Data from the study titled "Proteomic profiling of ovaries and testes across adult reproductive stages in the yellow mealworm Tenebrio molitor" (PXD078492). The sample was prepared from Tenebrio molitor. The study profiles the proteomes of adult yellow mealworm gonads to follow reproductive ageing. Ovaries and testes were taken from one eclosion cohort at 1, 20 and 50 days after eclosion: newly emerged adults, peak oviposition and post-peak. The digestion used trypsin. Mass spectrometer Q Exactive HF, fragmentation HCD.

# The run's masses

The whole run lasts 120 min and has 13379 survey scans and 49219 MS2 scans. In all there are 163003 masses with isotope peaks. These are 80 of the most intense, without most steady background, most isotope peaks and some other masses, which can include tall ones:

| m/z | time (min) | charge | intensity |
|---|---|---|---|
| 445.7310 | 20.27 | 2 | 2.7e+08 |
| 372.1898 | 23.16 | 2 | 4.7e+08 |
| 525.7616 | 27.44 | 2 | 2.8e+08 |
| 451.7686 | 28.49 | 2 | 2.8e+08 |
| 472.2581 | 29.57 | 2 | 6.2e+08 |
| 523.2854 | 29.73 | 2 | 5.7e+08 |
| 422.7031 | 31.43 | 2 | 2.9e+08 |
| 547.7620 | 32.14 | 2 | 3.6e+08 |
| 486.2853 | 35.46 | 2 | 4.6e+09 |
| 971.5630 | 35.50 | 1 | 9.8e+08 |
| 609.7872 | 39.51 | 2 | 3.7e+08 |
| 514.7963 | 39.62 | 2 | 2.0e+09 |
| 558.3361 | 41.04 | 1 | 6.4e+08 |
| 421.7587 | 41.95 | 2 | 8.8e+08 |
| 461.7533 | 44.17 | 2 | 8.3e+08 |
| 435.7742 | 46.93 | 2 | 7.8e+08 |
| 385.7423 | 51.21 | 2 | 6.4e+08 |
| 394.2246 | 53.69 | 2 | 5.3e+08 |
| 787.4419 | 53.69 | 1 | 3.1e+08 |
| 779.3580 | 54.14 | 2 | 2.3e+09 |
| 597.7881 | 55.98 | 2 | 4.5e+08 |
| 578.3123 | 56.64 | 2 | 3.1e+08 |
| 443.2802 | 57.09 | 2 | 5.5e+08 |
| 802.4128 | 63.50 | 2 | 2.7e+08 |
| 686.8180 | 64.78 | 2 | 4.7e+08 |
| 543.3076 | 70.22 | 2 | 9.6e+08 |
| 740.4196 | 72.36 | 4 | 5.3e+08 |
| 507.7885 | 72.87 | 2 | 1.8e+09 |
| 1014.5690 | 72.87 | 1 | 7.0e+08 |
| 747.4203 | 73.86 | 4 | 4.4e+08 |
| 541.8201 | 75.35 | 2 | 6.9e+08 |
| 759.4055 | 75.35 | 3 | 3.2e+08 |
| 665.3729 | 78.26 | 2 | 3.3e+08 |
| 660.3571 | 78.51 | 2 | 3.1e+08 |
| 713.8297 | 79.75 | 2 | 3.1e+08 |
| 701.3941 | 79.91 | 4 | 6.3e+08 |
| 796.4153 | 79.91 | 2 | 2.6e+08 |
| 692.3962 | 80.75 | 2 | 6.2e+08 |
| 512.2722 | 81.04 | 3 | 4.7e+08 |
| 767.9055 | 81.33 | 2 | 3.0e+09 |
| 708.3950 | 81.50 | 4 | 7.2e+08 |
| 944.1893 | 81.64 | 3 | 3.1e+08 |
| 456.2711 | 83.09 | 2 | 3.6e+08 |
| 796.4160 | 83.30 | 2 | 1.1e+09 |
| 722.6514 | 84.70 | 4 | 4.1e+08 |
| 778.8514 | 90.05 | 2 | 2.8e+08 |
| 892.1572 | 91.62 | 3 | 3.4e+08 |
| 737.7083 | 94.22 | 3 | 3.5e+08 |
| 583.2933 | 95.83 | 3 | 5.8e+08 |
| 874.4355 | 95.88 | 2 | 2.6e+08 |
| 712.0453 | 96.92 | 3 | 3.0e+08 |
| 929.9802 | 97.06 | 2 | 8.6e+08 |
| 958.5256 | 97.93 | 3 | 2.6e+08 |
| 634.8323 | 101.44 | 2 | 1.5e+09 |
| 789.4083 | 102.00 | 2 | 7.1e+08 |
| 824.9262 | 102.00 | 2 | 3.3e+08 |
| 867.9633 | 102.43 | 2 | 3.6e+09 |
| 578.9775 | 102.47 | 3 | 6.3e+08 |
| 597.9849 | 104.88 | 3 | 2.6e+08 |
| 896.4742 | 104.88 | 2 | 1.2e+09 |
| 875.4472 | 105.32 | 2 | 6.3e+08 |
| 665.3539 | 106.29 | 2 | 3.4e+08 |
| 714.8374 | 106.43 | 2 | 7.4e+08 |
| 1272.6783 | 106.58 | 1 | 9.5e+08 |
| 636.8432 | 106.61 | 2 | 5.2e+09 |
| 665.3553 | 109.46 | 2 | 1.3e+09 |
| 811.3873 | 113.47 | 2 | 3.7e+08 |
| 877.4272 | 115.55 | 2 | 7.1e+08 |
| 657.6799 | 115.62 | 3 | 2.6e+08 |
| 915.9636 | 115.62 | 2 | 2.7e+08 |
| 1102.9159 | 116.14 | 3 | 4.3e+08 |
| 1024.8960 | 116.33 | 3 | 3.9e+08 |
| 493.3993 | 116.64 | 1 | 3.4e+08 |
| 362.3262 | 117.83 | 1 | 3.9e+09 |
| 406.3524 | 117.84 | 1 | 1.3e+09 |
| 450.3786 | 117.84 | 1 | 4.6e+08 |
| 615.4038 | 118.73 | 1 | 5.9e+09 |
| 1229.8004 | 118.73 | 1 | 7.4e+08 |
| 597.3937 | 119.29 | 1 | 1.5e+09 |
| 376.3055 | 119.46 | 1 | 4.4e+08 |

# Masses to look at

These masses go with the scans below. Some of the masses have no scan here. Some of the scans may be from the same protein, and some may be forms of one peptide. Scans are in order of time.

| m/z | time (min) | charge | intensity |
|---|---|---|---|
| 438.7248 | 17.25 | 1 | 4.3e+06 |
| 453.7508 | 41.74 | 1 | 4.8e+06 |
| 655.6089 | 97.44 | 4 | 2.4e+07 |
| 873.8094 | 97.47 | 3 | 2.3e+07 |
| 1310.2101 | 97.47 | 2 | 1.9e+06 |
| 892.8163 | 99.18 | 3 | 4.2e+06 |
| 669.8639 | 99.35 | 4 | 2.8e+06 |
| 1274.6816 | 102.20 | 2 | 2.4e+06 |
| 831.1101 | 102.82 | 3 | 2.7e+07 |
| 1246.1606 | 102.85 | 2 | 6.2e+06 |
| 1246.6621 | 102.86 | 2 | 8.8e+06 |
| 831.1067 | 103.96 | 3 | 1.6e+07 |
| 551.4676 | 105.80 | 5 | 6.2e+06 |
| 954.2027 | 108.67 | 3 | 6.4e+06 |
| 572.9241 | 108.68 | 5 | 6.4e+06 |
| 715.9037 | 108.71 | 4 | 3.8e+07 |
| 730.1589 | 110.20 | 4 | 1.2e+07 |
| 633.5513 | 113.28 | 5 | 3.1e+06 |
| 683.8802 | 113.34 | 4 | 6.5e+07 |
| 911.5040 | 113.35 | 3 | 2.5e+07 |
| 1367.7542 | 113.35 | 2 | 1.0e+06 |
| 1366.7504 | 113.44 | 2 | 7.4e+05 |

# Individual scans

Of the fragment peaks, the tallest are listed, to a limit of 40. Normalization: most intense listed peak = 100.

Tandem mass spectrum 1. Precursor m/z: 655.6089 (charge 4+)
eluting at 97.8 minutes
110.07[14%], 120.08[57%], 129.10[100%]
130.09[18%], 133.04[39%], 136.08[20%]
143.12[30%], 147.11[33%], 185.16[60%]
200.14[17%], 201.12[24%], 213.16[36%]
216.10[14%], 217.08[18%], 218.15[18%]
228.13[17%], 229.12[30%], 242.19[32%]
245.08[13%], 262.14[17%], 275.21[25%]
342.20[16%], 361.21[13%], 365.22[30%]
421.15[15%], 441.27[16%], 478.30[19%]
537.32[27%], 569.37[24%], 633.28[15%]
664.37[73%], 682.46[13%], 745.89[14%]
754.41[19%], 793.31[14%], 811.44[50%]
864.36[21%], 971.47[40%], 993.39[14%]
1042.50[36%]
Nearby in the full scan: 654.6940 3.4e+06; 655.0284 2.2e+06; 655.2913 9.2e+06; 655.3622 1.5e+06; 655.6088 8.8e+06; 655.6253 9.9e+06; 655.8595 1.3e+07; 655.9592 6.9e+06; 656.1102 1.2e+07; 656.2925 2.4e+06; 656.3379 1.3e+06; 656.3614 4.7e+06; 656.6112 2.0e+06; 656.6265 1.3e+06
Rank 1: KIVEVLNTNTQNLANHVQEIVDK
Certainty: 0.90
Annotated peaks:
y1-H2O 129.10
y1 147.11
b2 242.19
b5 569.37
y1-NH3 130.09
y2 262.14
y13-NH3++ 745.89
imm(H) 110.07
y3 361.21
b6 682.46
Likely also present: DEKPYC[Carbamidomethyl]AEC[Carbamidomethyl]FGELFAK [z=3] - y2 218.15, b2 245.08, y3 365.22, y4 478.30, y6 664.37, y7 811.44, b7 864.36, y8 971.47

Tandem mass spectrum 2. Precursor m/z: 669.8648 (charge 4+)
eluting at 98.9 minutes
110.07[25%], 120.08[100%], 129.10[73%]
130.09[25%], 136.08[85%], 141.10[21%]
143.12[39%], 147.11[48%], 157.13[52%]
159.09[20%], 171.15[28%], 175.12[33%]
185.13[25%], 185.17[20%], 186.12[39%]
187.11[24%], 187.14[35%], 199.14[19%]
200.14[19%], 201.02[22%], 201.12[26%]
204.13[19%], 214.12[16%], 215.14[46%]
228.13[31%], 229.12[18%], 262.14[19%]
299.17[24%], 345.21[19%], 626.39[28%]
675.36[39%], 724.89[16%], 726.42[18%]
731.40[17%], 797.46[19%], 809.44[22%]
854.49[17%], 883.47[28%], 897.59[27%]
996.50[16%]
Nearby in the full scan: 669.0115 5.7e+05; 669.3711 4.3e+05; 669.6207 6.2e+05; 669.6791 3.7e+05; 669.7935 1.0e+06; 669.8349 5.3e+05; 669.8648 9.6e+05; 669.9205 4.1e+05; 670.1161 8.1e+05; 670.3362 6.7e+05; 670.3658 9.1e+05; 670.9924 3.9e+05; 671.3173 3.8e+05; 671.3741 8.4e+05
Rank 1: [Carbamidomethyl]-KIVEVLNTNTQNLANHVQEIVDK
Certainty: 0.35
Annotated peaks:
y1-H2O 129.10
y1 147.11
b1 186.12
b5 626.39
imm(H) 110.07
y1-NH3 130.09
b2-H2O++ 141.10
y2 262.14
y6 731.40

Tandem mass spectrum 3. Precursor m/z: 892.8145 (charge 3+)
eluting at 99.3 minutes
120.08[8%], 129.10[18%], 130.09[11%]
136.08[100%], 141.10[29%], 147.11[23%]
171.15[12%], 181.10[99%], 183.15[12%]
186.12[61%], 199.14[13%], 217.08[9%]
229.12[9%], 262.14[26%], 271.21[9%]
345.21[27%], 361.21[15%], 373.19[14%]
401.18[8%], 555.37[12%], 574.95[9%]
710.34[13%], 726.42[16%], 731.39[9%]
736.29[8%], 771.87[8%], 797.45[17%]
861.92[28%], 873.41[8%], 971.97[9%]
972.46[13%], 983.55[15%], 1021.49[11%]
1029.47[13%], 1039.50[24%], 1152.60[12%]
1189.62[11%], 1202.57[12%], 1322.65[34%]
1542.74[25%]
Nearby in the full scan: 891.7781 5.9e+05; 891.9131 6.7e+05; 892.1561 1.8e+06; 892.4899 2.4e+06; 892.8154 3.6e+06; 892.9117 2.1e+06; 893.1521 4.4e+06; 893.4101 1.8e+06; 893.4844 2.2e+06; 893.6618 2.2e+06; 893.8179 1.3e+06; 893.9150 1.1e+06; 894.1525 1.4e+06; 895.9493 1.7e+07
Rank 1: [Carbamidomethyl]-KIVEVLNTNTQNLANHVQEIVDK
Certainty: 0.30
Other contenders: K[Carbamidomethyl]IVEVLNTNTQNLANHVQEIVDK (confidence 0.05)
The peaks do not settle the modification site.
Annotated peaks for the first candidate:
b1 186.12
b2-H2O++ 141.10
y2 262.14
y1 147.11
y1-H2O 129.10
y3 361.21
y10 1152.60
y21++ 1189.62
y1-NH3 130.09
a2 271.21
y6 731.39

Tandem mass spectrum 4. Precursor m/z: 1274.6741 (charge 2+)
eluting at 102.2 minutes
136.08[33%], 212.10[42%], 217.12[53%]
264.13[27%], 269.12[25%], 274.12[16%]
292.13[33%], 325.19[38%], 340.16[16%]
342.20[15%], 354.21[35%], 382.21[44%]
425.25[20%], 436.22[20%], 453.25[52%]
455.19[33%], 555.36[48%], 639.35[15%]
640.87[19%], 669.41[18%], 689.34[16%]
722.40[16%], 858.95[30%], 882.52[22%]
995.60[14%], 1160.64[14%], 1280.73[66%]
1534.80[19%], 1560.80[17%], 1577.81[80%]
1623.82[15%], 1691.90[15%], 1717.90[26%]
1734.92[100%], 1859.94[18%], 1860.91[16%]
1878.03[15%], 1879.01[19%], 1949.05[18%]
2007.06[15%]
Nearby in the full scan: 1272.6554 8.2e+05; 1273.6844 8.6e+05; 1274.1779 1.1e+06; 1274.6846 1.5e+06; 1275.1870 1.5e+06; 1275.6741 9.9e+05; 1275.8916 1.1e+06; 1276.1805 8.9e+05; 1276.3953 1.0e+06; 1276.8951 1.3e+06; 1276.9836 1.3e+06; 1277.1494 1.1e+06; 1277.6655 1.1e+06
Rank 1: no peptide assigned

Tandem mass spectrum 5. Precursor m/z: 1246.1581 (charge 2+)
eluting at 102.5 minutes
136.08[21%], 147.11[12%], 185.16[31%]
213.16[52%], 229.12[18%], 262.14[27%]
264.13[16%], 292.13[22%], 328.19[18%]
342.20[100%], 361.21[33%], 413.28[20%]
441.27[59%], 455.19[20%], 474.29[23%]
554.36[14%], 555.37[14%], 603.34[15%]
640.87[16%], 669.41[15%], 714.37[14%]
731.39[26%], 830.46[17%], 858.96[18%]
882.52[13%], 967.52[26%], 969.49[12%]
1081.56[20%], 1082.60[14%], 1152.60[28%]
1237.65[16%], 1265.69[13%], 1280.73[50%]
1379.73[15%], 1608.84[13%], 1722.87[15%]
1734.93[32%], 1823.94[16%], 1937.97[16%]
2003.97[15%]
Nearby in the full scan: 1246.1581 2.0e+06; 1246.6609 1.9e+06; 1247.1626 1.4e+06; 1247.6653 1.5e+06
Against scan 1, this peptide measures about 128.10 Da lighter. Shared peaks include that scan's y1, y2 and y3. Shifted by that mass: scan 1's b5 to 441.27 (b4 here), b6 to 554.36 (b5 here).
Rank 1: IVEVLNTNTQNLANHVQEIVDK
Certainty: 0.99
Annotated peaks:
b3 342.20
b4 441.27
b2 213.16
y3 361.21
a2 185.16
y10 1152.60
y2 262.14
y6 731.39
y8 967.52
y4 474.29
y9 1081.56
a4 413.28
internal-VEV 328.19
internal-VE 229.12
y7 830.46
prec-NH3++ 1237.65
y17 1937.97
y16 1823.94
y15 1722.87
y12 1379.73
y5 603.34
b5 554.36
y6-NH3 714.37
y11 1265.69
y14 1608.84
y17++ 969.49
y1 147.11

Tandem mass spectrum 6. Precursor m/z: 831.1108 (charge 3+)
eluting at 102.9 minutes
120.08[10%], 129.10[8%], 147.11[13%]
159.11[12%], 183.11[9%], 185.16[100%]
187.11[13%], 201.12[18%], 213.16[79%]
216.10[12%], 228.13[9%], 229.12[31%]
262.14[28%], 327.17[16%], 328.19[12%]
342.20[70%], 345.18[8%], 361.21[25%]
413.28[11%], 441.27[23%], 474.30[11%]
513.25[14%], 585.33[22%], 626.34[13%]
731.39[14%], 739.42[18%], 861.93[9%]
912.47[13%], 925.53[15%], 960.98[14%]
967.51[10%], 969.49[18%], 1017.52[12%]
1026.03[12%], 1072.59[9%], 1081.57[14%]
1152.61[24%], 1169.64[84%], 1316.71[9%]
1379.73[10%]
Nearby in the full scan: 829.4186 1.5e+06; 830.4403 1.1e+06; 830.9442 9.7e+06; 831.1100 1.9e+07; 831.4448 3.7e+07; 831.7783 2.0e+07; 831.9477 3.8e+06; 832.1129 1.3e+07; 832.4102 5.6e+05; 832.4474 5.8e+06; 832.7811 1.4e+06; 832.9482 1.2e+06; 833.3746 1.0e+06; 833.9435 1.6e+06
Same neutral mass as scan 5, in a different charge state and at about the same time. The peaks in common include that scan's y2, y3, y6, y8, y9, y10, y12 and y17++.
Rank 1: IVEVLNTNTQNLANHVQEIVDK
Certainty: 0.99
Annotated peaks:
a2 185.16
b2 213.16
b3 342.20
internal-VE 229.12
y2 262.14
y3 361.21
y10 1152.61
b4 441.27
y5-H2O 585.33
y17++ 969.49
internal-VE-CO 201.12
y9 1081.57
y17-NH3++ 960.98
y6 731.39
y16++ 912.47
y1 147.11
internal-VEV 328.19
y18++ 1026.03
y18-NH3++ 1017.52
internal-NT 216.10
a4 413.28
y8 967.51
y12 1379.73
internal-LN 228.13
y15++ 861.93
y1-H2O 129.10
Likely also present: SVGTFPFSVILSHNR [z=2] - b2 187.11, b4 345.18, y4 513.25, y5 626.34, y6 739.42, y8 925.53, y9 1072.59, y10 1169.64, y11 1316.71

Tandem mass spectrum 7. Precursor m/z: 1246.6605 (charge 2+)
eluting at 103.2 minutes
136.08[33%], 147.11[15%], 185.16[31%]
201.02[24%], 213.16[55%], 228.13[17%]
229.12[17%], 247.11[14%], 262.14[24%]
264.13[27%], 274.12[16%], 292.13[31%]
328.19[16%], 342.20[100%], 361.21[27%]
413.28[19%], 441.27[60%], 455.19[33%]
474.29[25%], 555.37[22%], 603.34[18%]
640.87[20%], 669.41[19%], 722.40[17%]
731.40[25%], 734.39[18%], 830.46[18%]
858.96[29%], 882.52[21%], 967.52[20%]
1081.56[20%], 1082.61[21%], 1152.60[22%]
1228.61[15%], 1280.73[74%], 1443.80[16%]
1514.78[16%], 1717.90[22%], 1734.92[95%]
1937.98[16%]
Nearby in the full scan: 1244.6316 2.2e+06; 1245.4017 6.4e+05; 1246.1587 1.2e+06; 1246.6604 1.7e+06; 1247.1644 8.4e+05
Rank 1: IVEVLNTNTQNLANHVQEIVDK at M+1
Certainty: 0.98
Annotated peaks:
b3 342.20
b4 441.27
b2 213.16
a2 185.16
y3 361.21
y6 731.40
y4 474.29
y2 262.14
y10 1152.60
y8 967.52
y9 1081.56
a4 413.28
y7 830.46
y5 603.34
internal-VE 229.12
internal-LN 228.13
internal-VEV 328.19
y17 1937.98
y1 147.11

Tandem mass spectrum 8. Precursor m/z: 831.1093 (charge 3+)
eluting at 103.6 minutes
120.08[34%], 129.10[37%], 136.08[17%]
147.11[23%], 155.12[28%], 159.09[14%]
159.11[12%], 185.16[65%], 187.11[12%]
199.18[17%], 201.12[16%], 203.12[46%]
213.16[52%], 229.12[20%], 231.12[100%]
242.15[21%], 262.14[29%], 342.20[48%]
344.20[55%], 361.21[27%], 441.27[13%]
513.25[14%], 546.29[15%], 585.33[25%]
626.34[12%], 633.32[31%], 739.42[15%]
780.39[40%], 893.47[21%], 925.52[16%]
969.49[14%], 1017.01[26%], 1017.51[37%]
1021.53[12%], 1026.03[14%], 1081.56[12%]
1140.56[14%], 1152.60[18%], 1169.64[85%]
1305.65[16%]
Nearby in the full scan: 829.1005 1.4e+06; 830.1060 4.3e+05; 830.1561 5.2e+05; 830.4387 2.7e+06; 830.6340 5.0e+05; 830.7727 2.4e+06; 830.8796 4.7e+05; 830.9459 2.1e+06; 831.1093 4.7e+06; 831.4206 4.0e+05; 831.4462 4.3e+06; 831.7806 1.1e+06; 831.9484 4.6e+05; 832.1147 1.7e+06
The same neutral mass as scan 5, in a different charge state. Recurring here: that scan's b3, b4, y1, y2, y3, y9, y10 and y17++.
Rank 1: IVEVLNTNTQNLANHVQEIVDK
Certainty: 0.90
Annotated peaks:
a2 185.16
b2 213.16
b3 342.20
y1-H2O 129.10
y18-NH3++ 1017.51
y2 262.14
y3 361.21
y5-H2O 585.33
y1 147.11
y10 1152.60
y17++ 969.49
y18++ 1026.03
b4 441.27
y9 1081.56
Likely also present: SVGTFPFSVILSHNR [z=2] - b2 187.11, y4 513.25, y5 626.34, y6 739.42, y8 925.52, y10 1169.64

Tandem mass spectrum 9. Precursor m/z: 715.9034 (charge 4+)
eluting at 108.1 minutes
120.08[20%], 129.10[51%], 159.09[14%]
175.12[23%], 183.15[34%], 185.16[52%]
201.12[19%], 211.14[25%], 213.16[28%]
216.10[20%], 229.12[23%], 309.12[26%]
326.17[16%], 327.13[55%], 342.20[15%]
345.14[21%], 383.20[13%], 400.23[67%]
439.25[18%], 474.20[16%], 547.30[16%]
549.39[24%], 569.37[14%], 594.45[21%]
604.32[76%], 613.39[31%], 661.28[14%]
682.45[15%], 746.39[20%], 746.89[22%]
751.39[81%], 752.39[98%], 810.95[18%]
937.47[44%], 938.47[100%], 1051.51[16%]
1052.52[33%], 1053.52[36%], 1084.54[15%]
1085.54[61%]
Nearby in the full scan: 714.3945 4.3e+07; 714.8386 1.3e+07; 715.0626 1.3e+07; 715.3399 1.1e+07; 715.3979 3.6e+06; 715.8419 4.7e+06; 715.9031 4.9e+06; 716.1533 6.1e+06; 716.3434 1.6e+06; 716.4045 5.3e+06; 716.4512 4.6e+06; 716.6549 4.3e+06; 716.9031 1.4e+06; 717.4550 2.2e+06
Rank 1: not identified

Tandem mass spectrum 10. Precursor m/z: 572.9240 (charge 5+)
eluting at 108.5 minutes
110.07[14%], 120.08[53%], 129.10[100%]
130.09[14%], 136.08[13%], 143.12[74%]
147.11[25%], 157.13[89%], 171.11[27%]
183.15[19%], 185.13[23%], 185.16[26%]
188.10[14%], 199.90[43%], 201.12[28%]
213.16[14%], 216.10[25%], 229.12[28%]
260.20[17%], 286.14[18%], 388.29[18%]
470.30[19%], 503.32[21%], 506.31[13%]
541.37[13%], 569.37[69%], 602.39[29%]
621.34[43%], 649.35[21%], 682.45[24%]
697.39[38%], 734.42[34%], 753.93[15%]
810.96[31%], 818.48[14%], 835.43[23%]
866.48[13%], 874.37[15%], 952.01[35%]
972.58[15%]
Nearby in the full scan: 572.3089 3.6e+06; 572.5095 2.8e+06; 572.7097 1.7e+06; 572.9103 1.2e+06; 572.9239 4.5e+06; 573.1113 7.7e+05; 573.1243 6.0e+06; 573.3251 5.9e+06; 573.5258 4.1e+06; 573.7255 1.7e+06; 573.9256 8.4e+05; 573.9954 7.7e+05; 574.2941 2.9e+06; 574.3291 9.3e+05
Compared with scan 1, the neutral mass is about 241.18 Da heavier. Shared peaks include that scan's b5, b6 and y1. Shifted by that mass: scan 1's y2 to 503.32 (y4 here), y3 to 602.39 (y5 here).
Rank 1: KIVEVLNTNTQNLANHVQEIVDKLK
Certainty: 0.99
Annotated peaks:
y1-H2O 129.10
b5 569.37
y12++ 697.39
b13++ 734.42
y14++ 810.96
y5 602.39
y1 147.11
b6 682.45
y4 503.32
b4 470.30
y3 388.29
y2 260.20
y8 972.58
y13++ 753.93
y1-NH3 130.09
imm(H) 110.07
y15-NH3++ 866.48
a5 541.37

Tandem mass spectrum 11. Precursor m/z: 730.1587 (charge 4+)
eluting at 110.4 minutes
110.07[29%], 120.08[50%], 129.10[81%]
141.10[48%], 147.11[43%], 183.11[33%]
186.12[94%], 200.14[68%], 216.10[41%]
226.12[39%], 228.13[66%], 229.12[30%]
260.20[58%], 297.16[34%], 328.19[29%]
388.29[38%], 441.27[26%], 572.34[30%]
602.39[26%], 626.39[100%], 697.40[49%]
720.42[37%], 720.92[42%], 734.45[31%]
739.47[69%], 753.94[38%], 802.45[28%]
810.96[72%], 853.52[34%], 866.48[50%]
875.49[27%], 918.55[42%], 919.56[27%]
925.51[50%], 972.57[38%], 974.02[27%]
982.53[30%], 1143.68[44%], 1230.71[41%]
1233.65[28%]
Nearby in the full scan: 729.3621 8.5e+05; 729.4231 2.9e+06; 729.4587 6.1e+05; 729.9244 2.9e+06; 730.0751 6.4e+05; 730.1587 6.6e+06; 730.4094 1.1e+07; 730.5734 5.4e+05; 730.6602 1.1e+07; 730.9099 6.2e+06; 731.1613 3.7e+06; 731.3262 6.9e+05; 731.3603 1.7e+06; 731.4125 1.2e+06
Against scan 10, this peptide measures about 57.02 Da heavier. Recurring here: that scan's y1, y2, y3, y5, y8, y12++, y13++ and y14++. Shifted by that mass: scan 10's b5 to 626.39, b6 to 739.47.
Rank 1: [Carbamidomethyl]-KIVEVLNTNTQNLANHVQEIVDKLK
Certainty: 0.65
Other contenders: K[Carbamidomethyl]IVEVLNTNTQNLANHVQEIVDKLK (confidence 0.10); KIVE[Carbamidomethyl]VLNTNTQNLANHVQEIVDKLK (confidence 0.10)
The peaks do not settle the modification site.
Annotated peaks for the first candidate:
b5 626.39
b1 186.12
y1-H2O 129.10
y14++ 810.96
b6 739.47
internal-LN-CO 200.14
internal-LN 228.13
y2 260.20
y15-NH3++ 866.48
y16++ 925.51
y12++ 697.40
b2-H2O++ 141.10
y1 147.11
internal-NT 216.10
y13++ 753.94
y8 972.57
y3 388.29
b7 853.52
y17++ 982.53
internal-VE 229.12
internal-VEV 328.19
imm(H) 110.07
y14-NH3++ 802.45
y17-NH3++ 974.02
internal-IVEV 441.27
y5 602.39

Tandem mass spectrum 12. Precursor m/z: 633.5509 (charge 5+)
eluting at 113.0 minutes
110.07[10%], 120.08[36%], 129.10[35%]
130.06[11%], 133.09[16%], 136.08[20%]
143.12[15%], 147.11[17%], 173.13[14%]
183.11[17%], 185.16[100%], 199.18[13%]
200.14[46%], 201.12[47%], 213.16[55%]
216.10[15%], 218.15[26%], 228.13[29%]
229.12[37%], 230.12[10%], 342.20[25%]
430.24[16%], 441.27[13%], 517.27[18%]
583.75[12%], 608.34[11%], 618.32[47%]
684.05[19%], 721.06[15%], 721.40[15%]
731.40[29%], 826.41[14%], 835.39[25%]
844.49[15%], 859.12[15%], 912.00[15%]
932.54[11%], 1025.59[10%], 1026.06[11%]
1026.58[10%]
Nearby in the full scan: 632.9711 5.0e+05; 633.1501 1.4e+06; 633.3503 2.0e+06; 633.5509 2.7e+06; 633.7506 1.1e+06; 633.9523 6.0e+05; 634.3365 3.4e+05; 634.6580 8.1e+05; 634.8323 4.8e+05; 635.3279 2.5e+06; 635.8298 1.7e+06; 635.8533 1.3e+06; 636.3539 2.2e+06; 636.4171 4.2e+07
Rank 1: IVEVLNTNTQNLANHVQEIVDKLKTEAK at M+2
Certainty: 0.85
Annotated peaks:
a2 185.16
b2 213.16
y2-NH3 201.12
y2-H2O 200.14
y1-H2O 129.10
y2 218.15
b3 342.20
y18+++ 684.05
y1 147.11
y16++ 912.00
b4 441.27
y8 932.54
y16+++ 608.34
imm(H) 110.07

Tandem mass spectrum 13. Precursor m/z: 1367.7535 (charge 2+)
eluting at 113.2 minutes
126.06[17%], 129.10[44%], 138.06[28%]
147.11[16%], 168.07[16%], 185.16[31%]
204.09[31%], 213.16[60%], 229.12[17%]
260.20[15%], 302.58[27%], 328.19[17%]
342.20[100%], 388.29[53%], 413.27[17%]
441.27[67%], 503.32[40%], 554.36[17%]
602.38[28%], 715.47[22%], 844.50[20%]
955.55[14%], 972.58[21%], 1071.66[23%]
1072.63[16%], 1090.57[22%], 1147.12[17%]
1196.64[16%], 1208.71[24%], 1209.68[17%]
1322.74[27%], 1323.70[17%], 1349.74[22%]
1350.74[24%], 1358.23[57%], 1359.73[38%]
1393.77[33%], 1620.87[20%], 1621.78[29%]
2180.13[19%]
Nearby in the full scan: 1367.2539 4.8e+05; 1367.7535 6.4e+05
Rank 1: IVEVLNTN[Deamidated]TQNLANHVQEIVDKLK at M+1
Certainty: 0.30
Other contenders: IVEVLN[Deamidated]TNTQNLANHVQEIVDKLK at M+1 (confidence 0.20); IVEVLNTNTQN[Deamidated]LANHVQEIVDKLK at M+1 (confidence 0.15); IVEVLNTNTQ[Deamidated]NLANHVQEIVDKLK at M+1 (confidence 0.15)
Annotated peaks for the first candidate:
b3 342.20
b4 441.27
b2 213.16
prec-H2O++ 1358.23
y3 388.29
y1-H2O 129.10
y4 503.32
y12 1393.77
a2 185.16
y5 602.38
y11 1322.74
y10 1208.71
y9 1071.66
y6 715.47
y19++ 1090.57
y8 972.58
y7 844.50
y19 2180.13
internal-VEV 328.19
y20++ 1147.12
internal-VE 229.12
a4 413.27
b5 554.36
b12-NH3 1323.70
y21++ 1196.64
y1 147.11
y2 260.20
y8-NH3 955.55

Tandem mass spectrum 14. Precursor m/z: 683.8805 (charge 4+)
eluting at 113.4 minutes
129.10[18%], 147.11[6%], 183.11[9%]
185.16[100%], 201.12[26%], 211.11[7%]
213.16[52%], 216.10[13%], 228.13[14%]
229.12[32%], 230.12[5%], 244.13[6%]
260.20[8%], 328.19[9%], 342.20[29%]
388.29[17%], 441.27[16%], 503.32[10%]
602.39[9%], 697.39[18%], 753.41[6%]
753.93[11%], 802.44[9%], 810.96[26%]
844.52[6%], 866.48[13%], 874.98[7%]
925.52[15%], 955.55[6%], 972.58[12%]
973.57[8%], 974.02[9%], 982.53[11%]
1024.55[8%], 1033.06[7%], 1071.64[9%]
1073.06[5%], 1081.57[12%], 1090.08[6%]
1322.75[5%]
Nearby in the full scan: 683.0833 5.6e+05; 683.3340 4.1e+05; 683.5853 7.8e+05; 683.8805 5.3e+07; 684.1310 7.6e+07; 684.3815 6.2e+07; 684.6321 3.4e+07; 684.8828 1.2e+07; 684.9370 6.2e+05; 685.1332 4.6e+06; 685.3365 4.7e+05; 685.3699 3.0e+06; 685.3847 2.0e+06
Compared with scan 10, this peptide measures about 128.09 Da lighter. The peaks in common include scan 10's y2, y3, y4, y5, y8, y12++, y13++ and y14++. Shifted by that mass: that scan's b4 to 342.20 (b3 here), b5 to 441.27 (b4 here).
Rank 1: IVEVLNTNTQNLANHVQEIVDKLK
Certainty: 0.99
Annotated peaks:
a2 185.16
b2 213.16
internal-VE 229.12
b3 342.20
y14++ 810.96
internal-VE-CO 201.12
y12++ 697.39
y1-H2O 129.10
y3 388.29
b4 441.27
y16++ 925.52
internal-LN 228.13
internal-NT 216.10
y19-NH3++ 1081.57
y8 972.58
y17++ 982.53
y13++ 753.93
y4 503.32
y17-NH3++ 974.02
y14-NH3++ 802.44
y9 1071.64
internal-VEV 328.19
y5 602.39
y18-NH3++ 1024.55
y2 260.20
internal-VE-H2O 211.11
y15++ 874.98
y18++ 1033.06
y19++ 1090.08
y8-NH3 955.55
internal-DK 244.13
y7 844.52
y1 147.11
y11 1322.75

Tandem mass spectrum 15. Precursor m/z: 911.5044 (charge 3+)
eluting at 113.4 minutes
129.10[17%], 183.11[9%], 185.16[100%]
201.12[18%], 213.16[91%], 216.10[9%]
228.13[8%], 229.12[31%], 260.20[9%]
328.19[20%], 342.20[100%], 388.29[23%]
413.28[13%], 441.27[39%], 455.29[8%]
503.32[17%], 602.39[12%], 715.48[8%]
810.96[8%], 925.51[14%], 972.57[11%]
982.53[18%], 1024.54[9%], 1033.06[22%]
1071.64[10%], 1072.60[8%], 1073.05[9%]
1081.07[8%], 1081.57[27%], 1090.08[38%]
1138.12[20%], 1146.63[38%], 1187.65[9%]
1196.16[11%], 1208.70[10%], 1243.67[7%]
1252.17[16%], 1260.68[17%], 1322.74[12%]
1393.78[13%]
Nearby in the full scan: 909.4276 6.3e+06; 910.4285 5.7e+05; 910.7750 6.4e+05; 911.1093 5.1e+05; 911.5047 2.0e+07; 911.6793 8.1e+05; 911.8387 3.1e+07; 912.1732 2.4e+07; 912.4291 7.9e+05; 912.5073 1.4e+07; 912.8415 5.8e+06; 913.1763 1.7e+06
The same neutral mass as scan 14, in a different charge state and at about the same time. Recurring here: scan 14's y8, y9, y11, y14++, y16++, y17++, y18++ and y19++.
Rank 1: IVEVLNTNTQNLANHVQEIVDKLK
Certainty: 0.99
Annotated peaks:
b3 342.20
a2 185.16
b2 213.16
b4 441.27
y19++ 1090.08
y20++ 1146.63
internal-VE 229.12
y19-NH3++ 1081.57
y3 388.29
y18++ 1033.06
y20-NH3++ 1138.12
internal-VEV 328.19
internal-VE-CO 201.12
y17++ 982.53
y1-H2O 129.10
y4 503.32
y22++ 1260.68
y22-NH3++ 1252.17
y16++ 925.51
y12 1393.78
a4 413.28
y5 602.39
y11 1322.74
y21++ 1196.16
y8 972.57
y10 1208.70
y9 1071.64
y18-NH3++ 1024.54
internal-NT 216.10
y2 260.20
y21-NH3++ 1187.65
internal-LN 228.13
y6 715.48
y19-H2O++ 1081.07
y14++ 810.96

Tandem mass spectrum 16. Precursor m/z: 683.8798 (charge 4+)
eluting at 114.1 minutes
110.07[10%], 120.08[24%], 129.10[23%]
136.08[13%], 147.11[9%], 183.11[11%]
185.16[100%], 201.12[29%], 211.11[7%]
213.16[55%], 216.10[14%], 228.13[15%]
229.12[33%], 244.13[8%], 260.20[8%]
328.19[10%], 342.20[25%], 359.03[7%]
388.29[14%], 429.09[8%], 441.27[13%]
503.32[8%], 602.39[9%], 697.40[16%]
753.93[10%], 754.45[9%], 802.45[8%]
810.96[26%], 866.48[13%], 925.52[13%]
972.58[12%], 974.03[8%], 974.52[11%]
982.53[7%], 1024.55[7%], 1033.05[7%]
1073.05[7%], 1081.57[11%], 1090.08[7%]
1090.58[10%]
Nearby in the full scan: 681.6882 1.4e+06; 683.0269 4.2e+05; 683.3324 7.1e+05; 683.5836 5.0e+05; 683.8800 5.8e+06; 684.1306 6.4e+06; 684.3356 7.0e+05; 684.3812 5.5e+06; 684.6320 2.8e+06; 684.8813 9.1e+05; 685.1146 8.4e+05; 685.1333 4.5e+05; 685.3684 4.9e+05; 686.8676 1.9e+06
The same neutral mass as scan 15, in a different charge state. The peaks in common include scan 15's y4, y5, y8, y14++, y16++, y17++, y18++ and y19++.
Rank 1: IVEVLNTNTQNLANHVQEIVDKLK
Certainty: 0.99
Annotated peaks:
a2 185.16
b2 213.16
internal-VE 229.12
internal-VE-CO 201.12
y14++ 810.96
b3 342.20
y1-H2O 129.10
y12++ 697.40
internal-LN 228.13
internal-NT 216.10
y3 388.29
b4 441.27
y16++ 925.52
y8 972.58
y19-NH3++ 1081.57
y13++ 753.93
y19++ isotope 1090.58
internal-VEV 328.19
imm(H) 110.07
y1 147.11
y5 602.39
y2 260.20
internal-DK 244.13
y4 503.32
y18++ 1033.05
internal-VE-H2O 211.11
y17++ 982.53
y18-NH3++ 1024.55
y19++ 1090.08

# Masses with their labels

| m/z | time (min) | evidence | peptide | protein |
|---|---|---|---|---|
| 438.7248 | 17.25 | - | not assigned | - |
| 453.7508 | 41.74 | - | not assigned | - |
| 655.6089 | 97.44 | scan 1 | KIVEVLNTNTQNLANHVQEIVDK | ApoLp-III |
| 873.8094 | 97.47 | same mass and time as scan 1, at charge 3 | KIVEVLNTNTQNLANHVQEIVDK | ApoLp-III |
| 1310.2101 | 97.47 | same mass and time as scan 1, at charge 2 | KIVEVLNTNTQNLANHVQEIVDK | ApoLp-III |
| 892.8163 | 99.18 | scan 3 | [Carbamidomethyl]-KIVEVLNTNTQNLANHVQEIVDK (only a guess) | ApoLp-III, if the peptide is right |
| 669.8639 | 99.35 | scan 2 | [Carbamidomethyl]-KIVEVLNTNTQNLANHVQEIVDK (only a guess) | ApoLp-III, if the peptide is right |
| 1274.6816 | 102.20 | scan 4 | not assigned | - |
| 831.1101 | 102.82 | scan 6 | IVEVLNTNTQNLANHVQEIVDK | ApoLp-III |
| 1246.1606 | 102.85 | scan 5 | IVEVLNTNTQNLANHVQEIVDK | ApoLp-III |
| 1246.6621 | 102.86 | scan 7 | IVEVLNTNTQNLANHVQEIVDK at M+1 | ApoLp-III |
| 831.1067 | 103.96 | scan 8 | IVEVLNTNTQNLANHVQEIVDK | ApoLp-III |
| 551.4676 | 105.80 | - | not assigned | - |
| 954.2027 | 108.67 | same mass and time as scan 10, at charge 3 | KIVEVLNTNTQNLANHVQEIVDKLK | ApoLp-III |
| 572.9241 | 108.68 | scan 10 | KIVEVLNTNTQNLANHVQEIVDKLK | ApoLp-III |
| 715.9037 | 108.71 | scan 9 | not assigned | - |
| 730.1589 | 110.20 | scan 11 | [Carbamidomethyl]-KIVEVLNTNTQNLANHVQEIVDKLK (site uncertain) | ApoLp-III |
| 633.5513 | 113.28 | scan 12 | IVEVLNTNTQNLANHVQEIVDKLKTEAK at M+2 | ApoLp-III |
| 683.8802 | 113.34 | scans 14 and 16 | IVEVLNTNTQNLANHVQEIVDKLK | ApoLp-III |
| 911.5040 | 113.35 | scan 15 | IVEVLNTNTQNLANHVQEIVDKLK | ApoLp-III |
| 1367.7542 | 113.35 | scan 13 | IVEVLNTN[Deamidated]TQNLANHVQEIVDKLK at M+1 (only a guess) | ApoLp-III, if the peptide is right |
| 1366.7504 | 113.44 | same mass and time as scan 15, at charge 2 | IVEVLNTNTQNLANHVQEIVDKLK | ApoLp-III |

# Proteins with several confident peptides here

- Scans 1, 5, 6, 7, 8, 10, 11, 12, 14, 15 and 16: 5 peptides of Apolipophorin-III (ApoLp-III, X5J679). These scans cover residues 61-89 of its 196 residues. Scans 2, 3 and 13 may belong here too.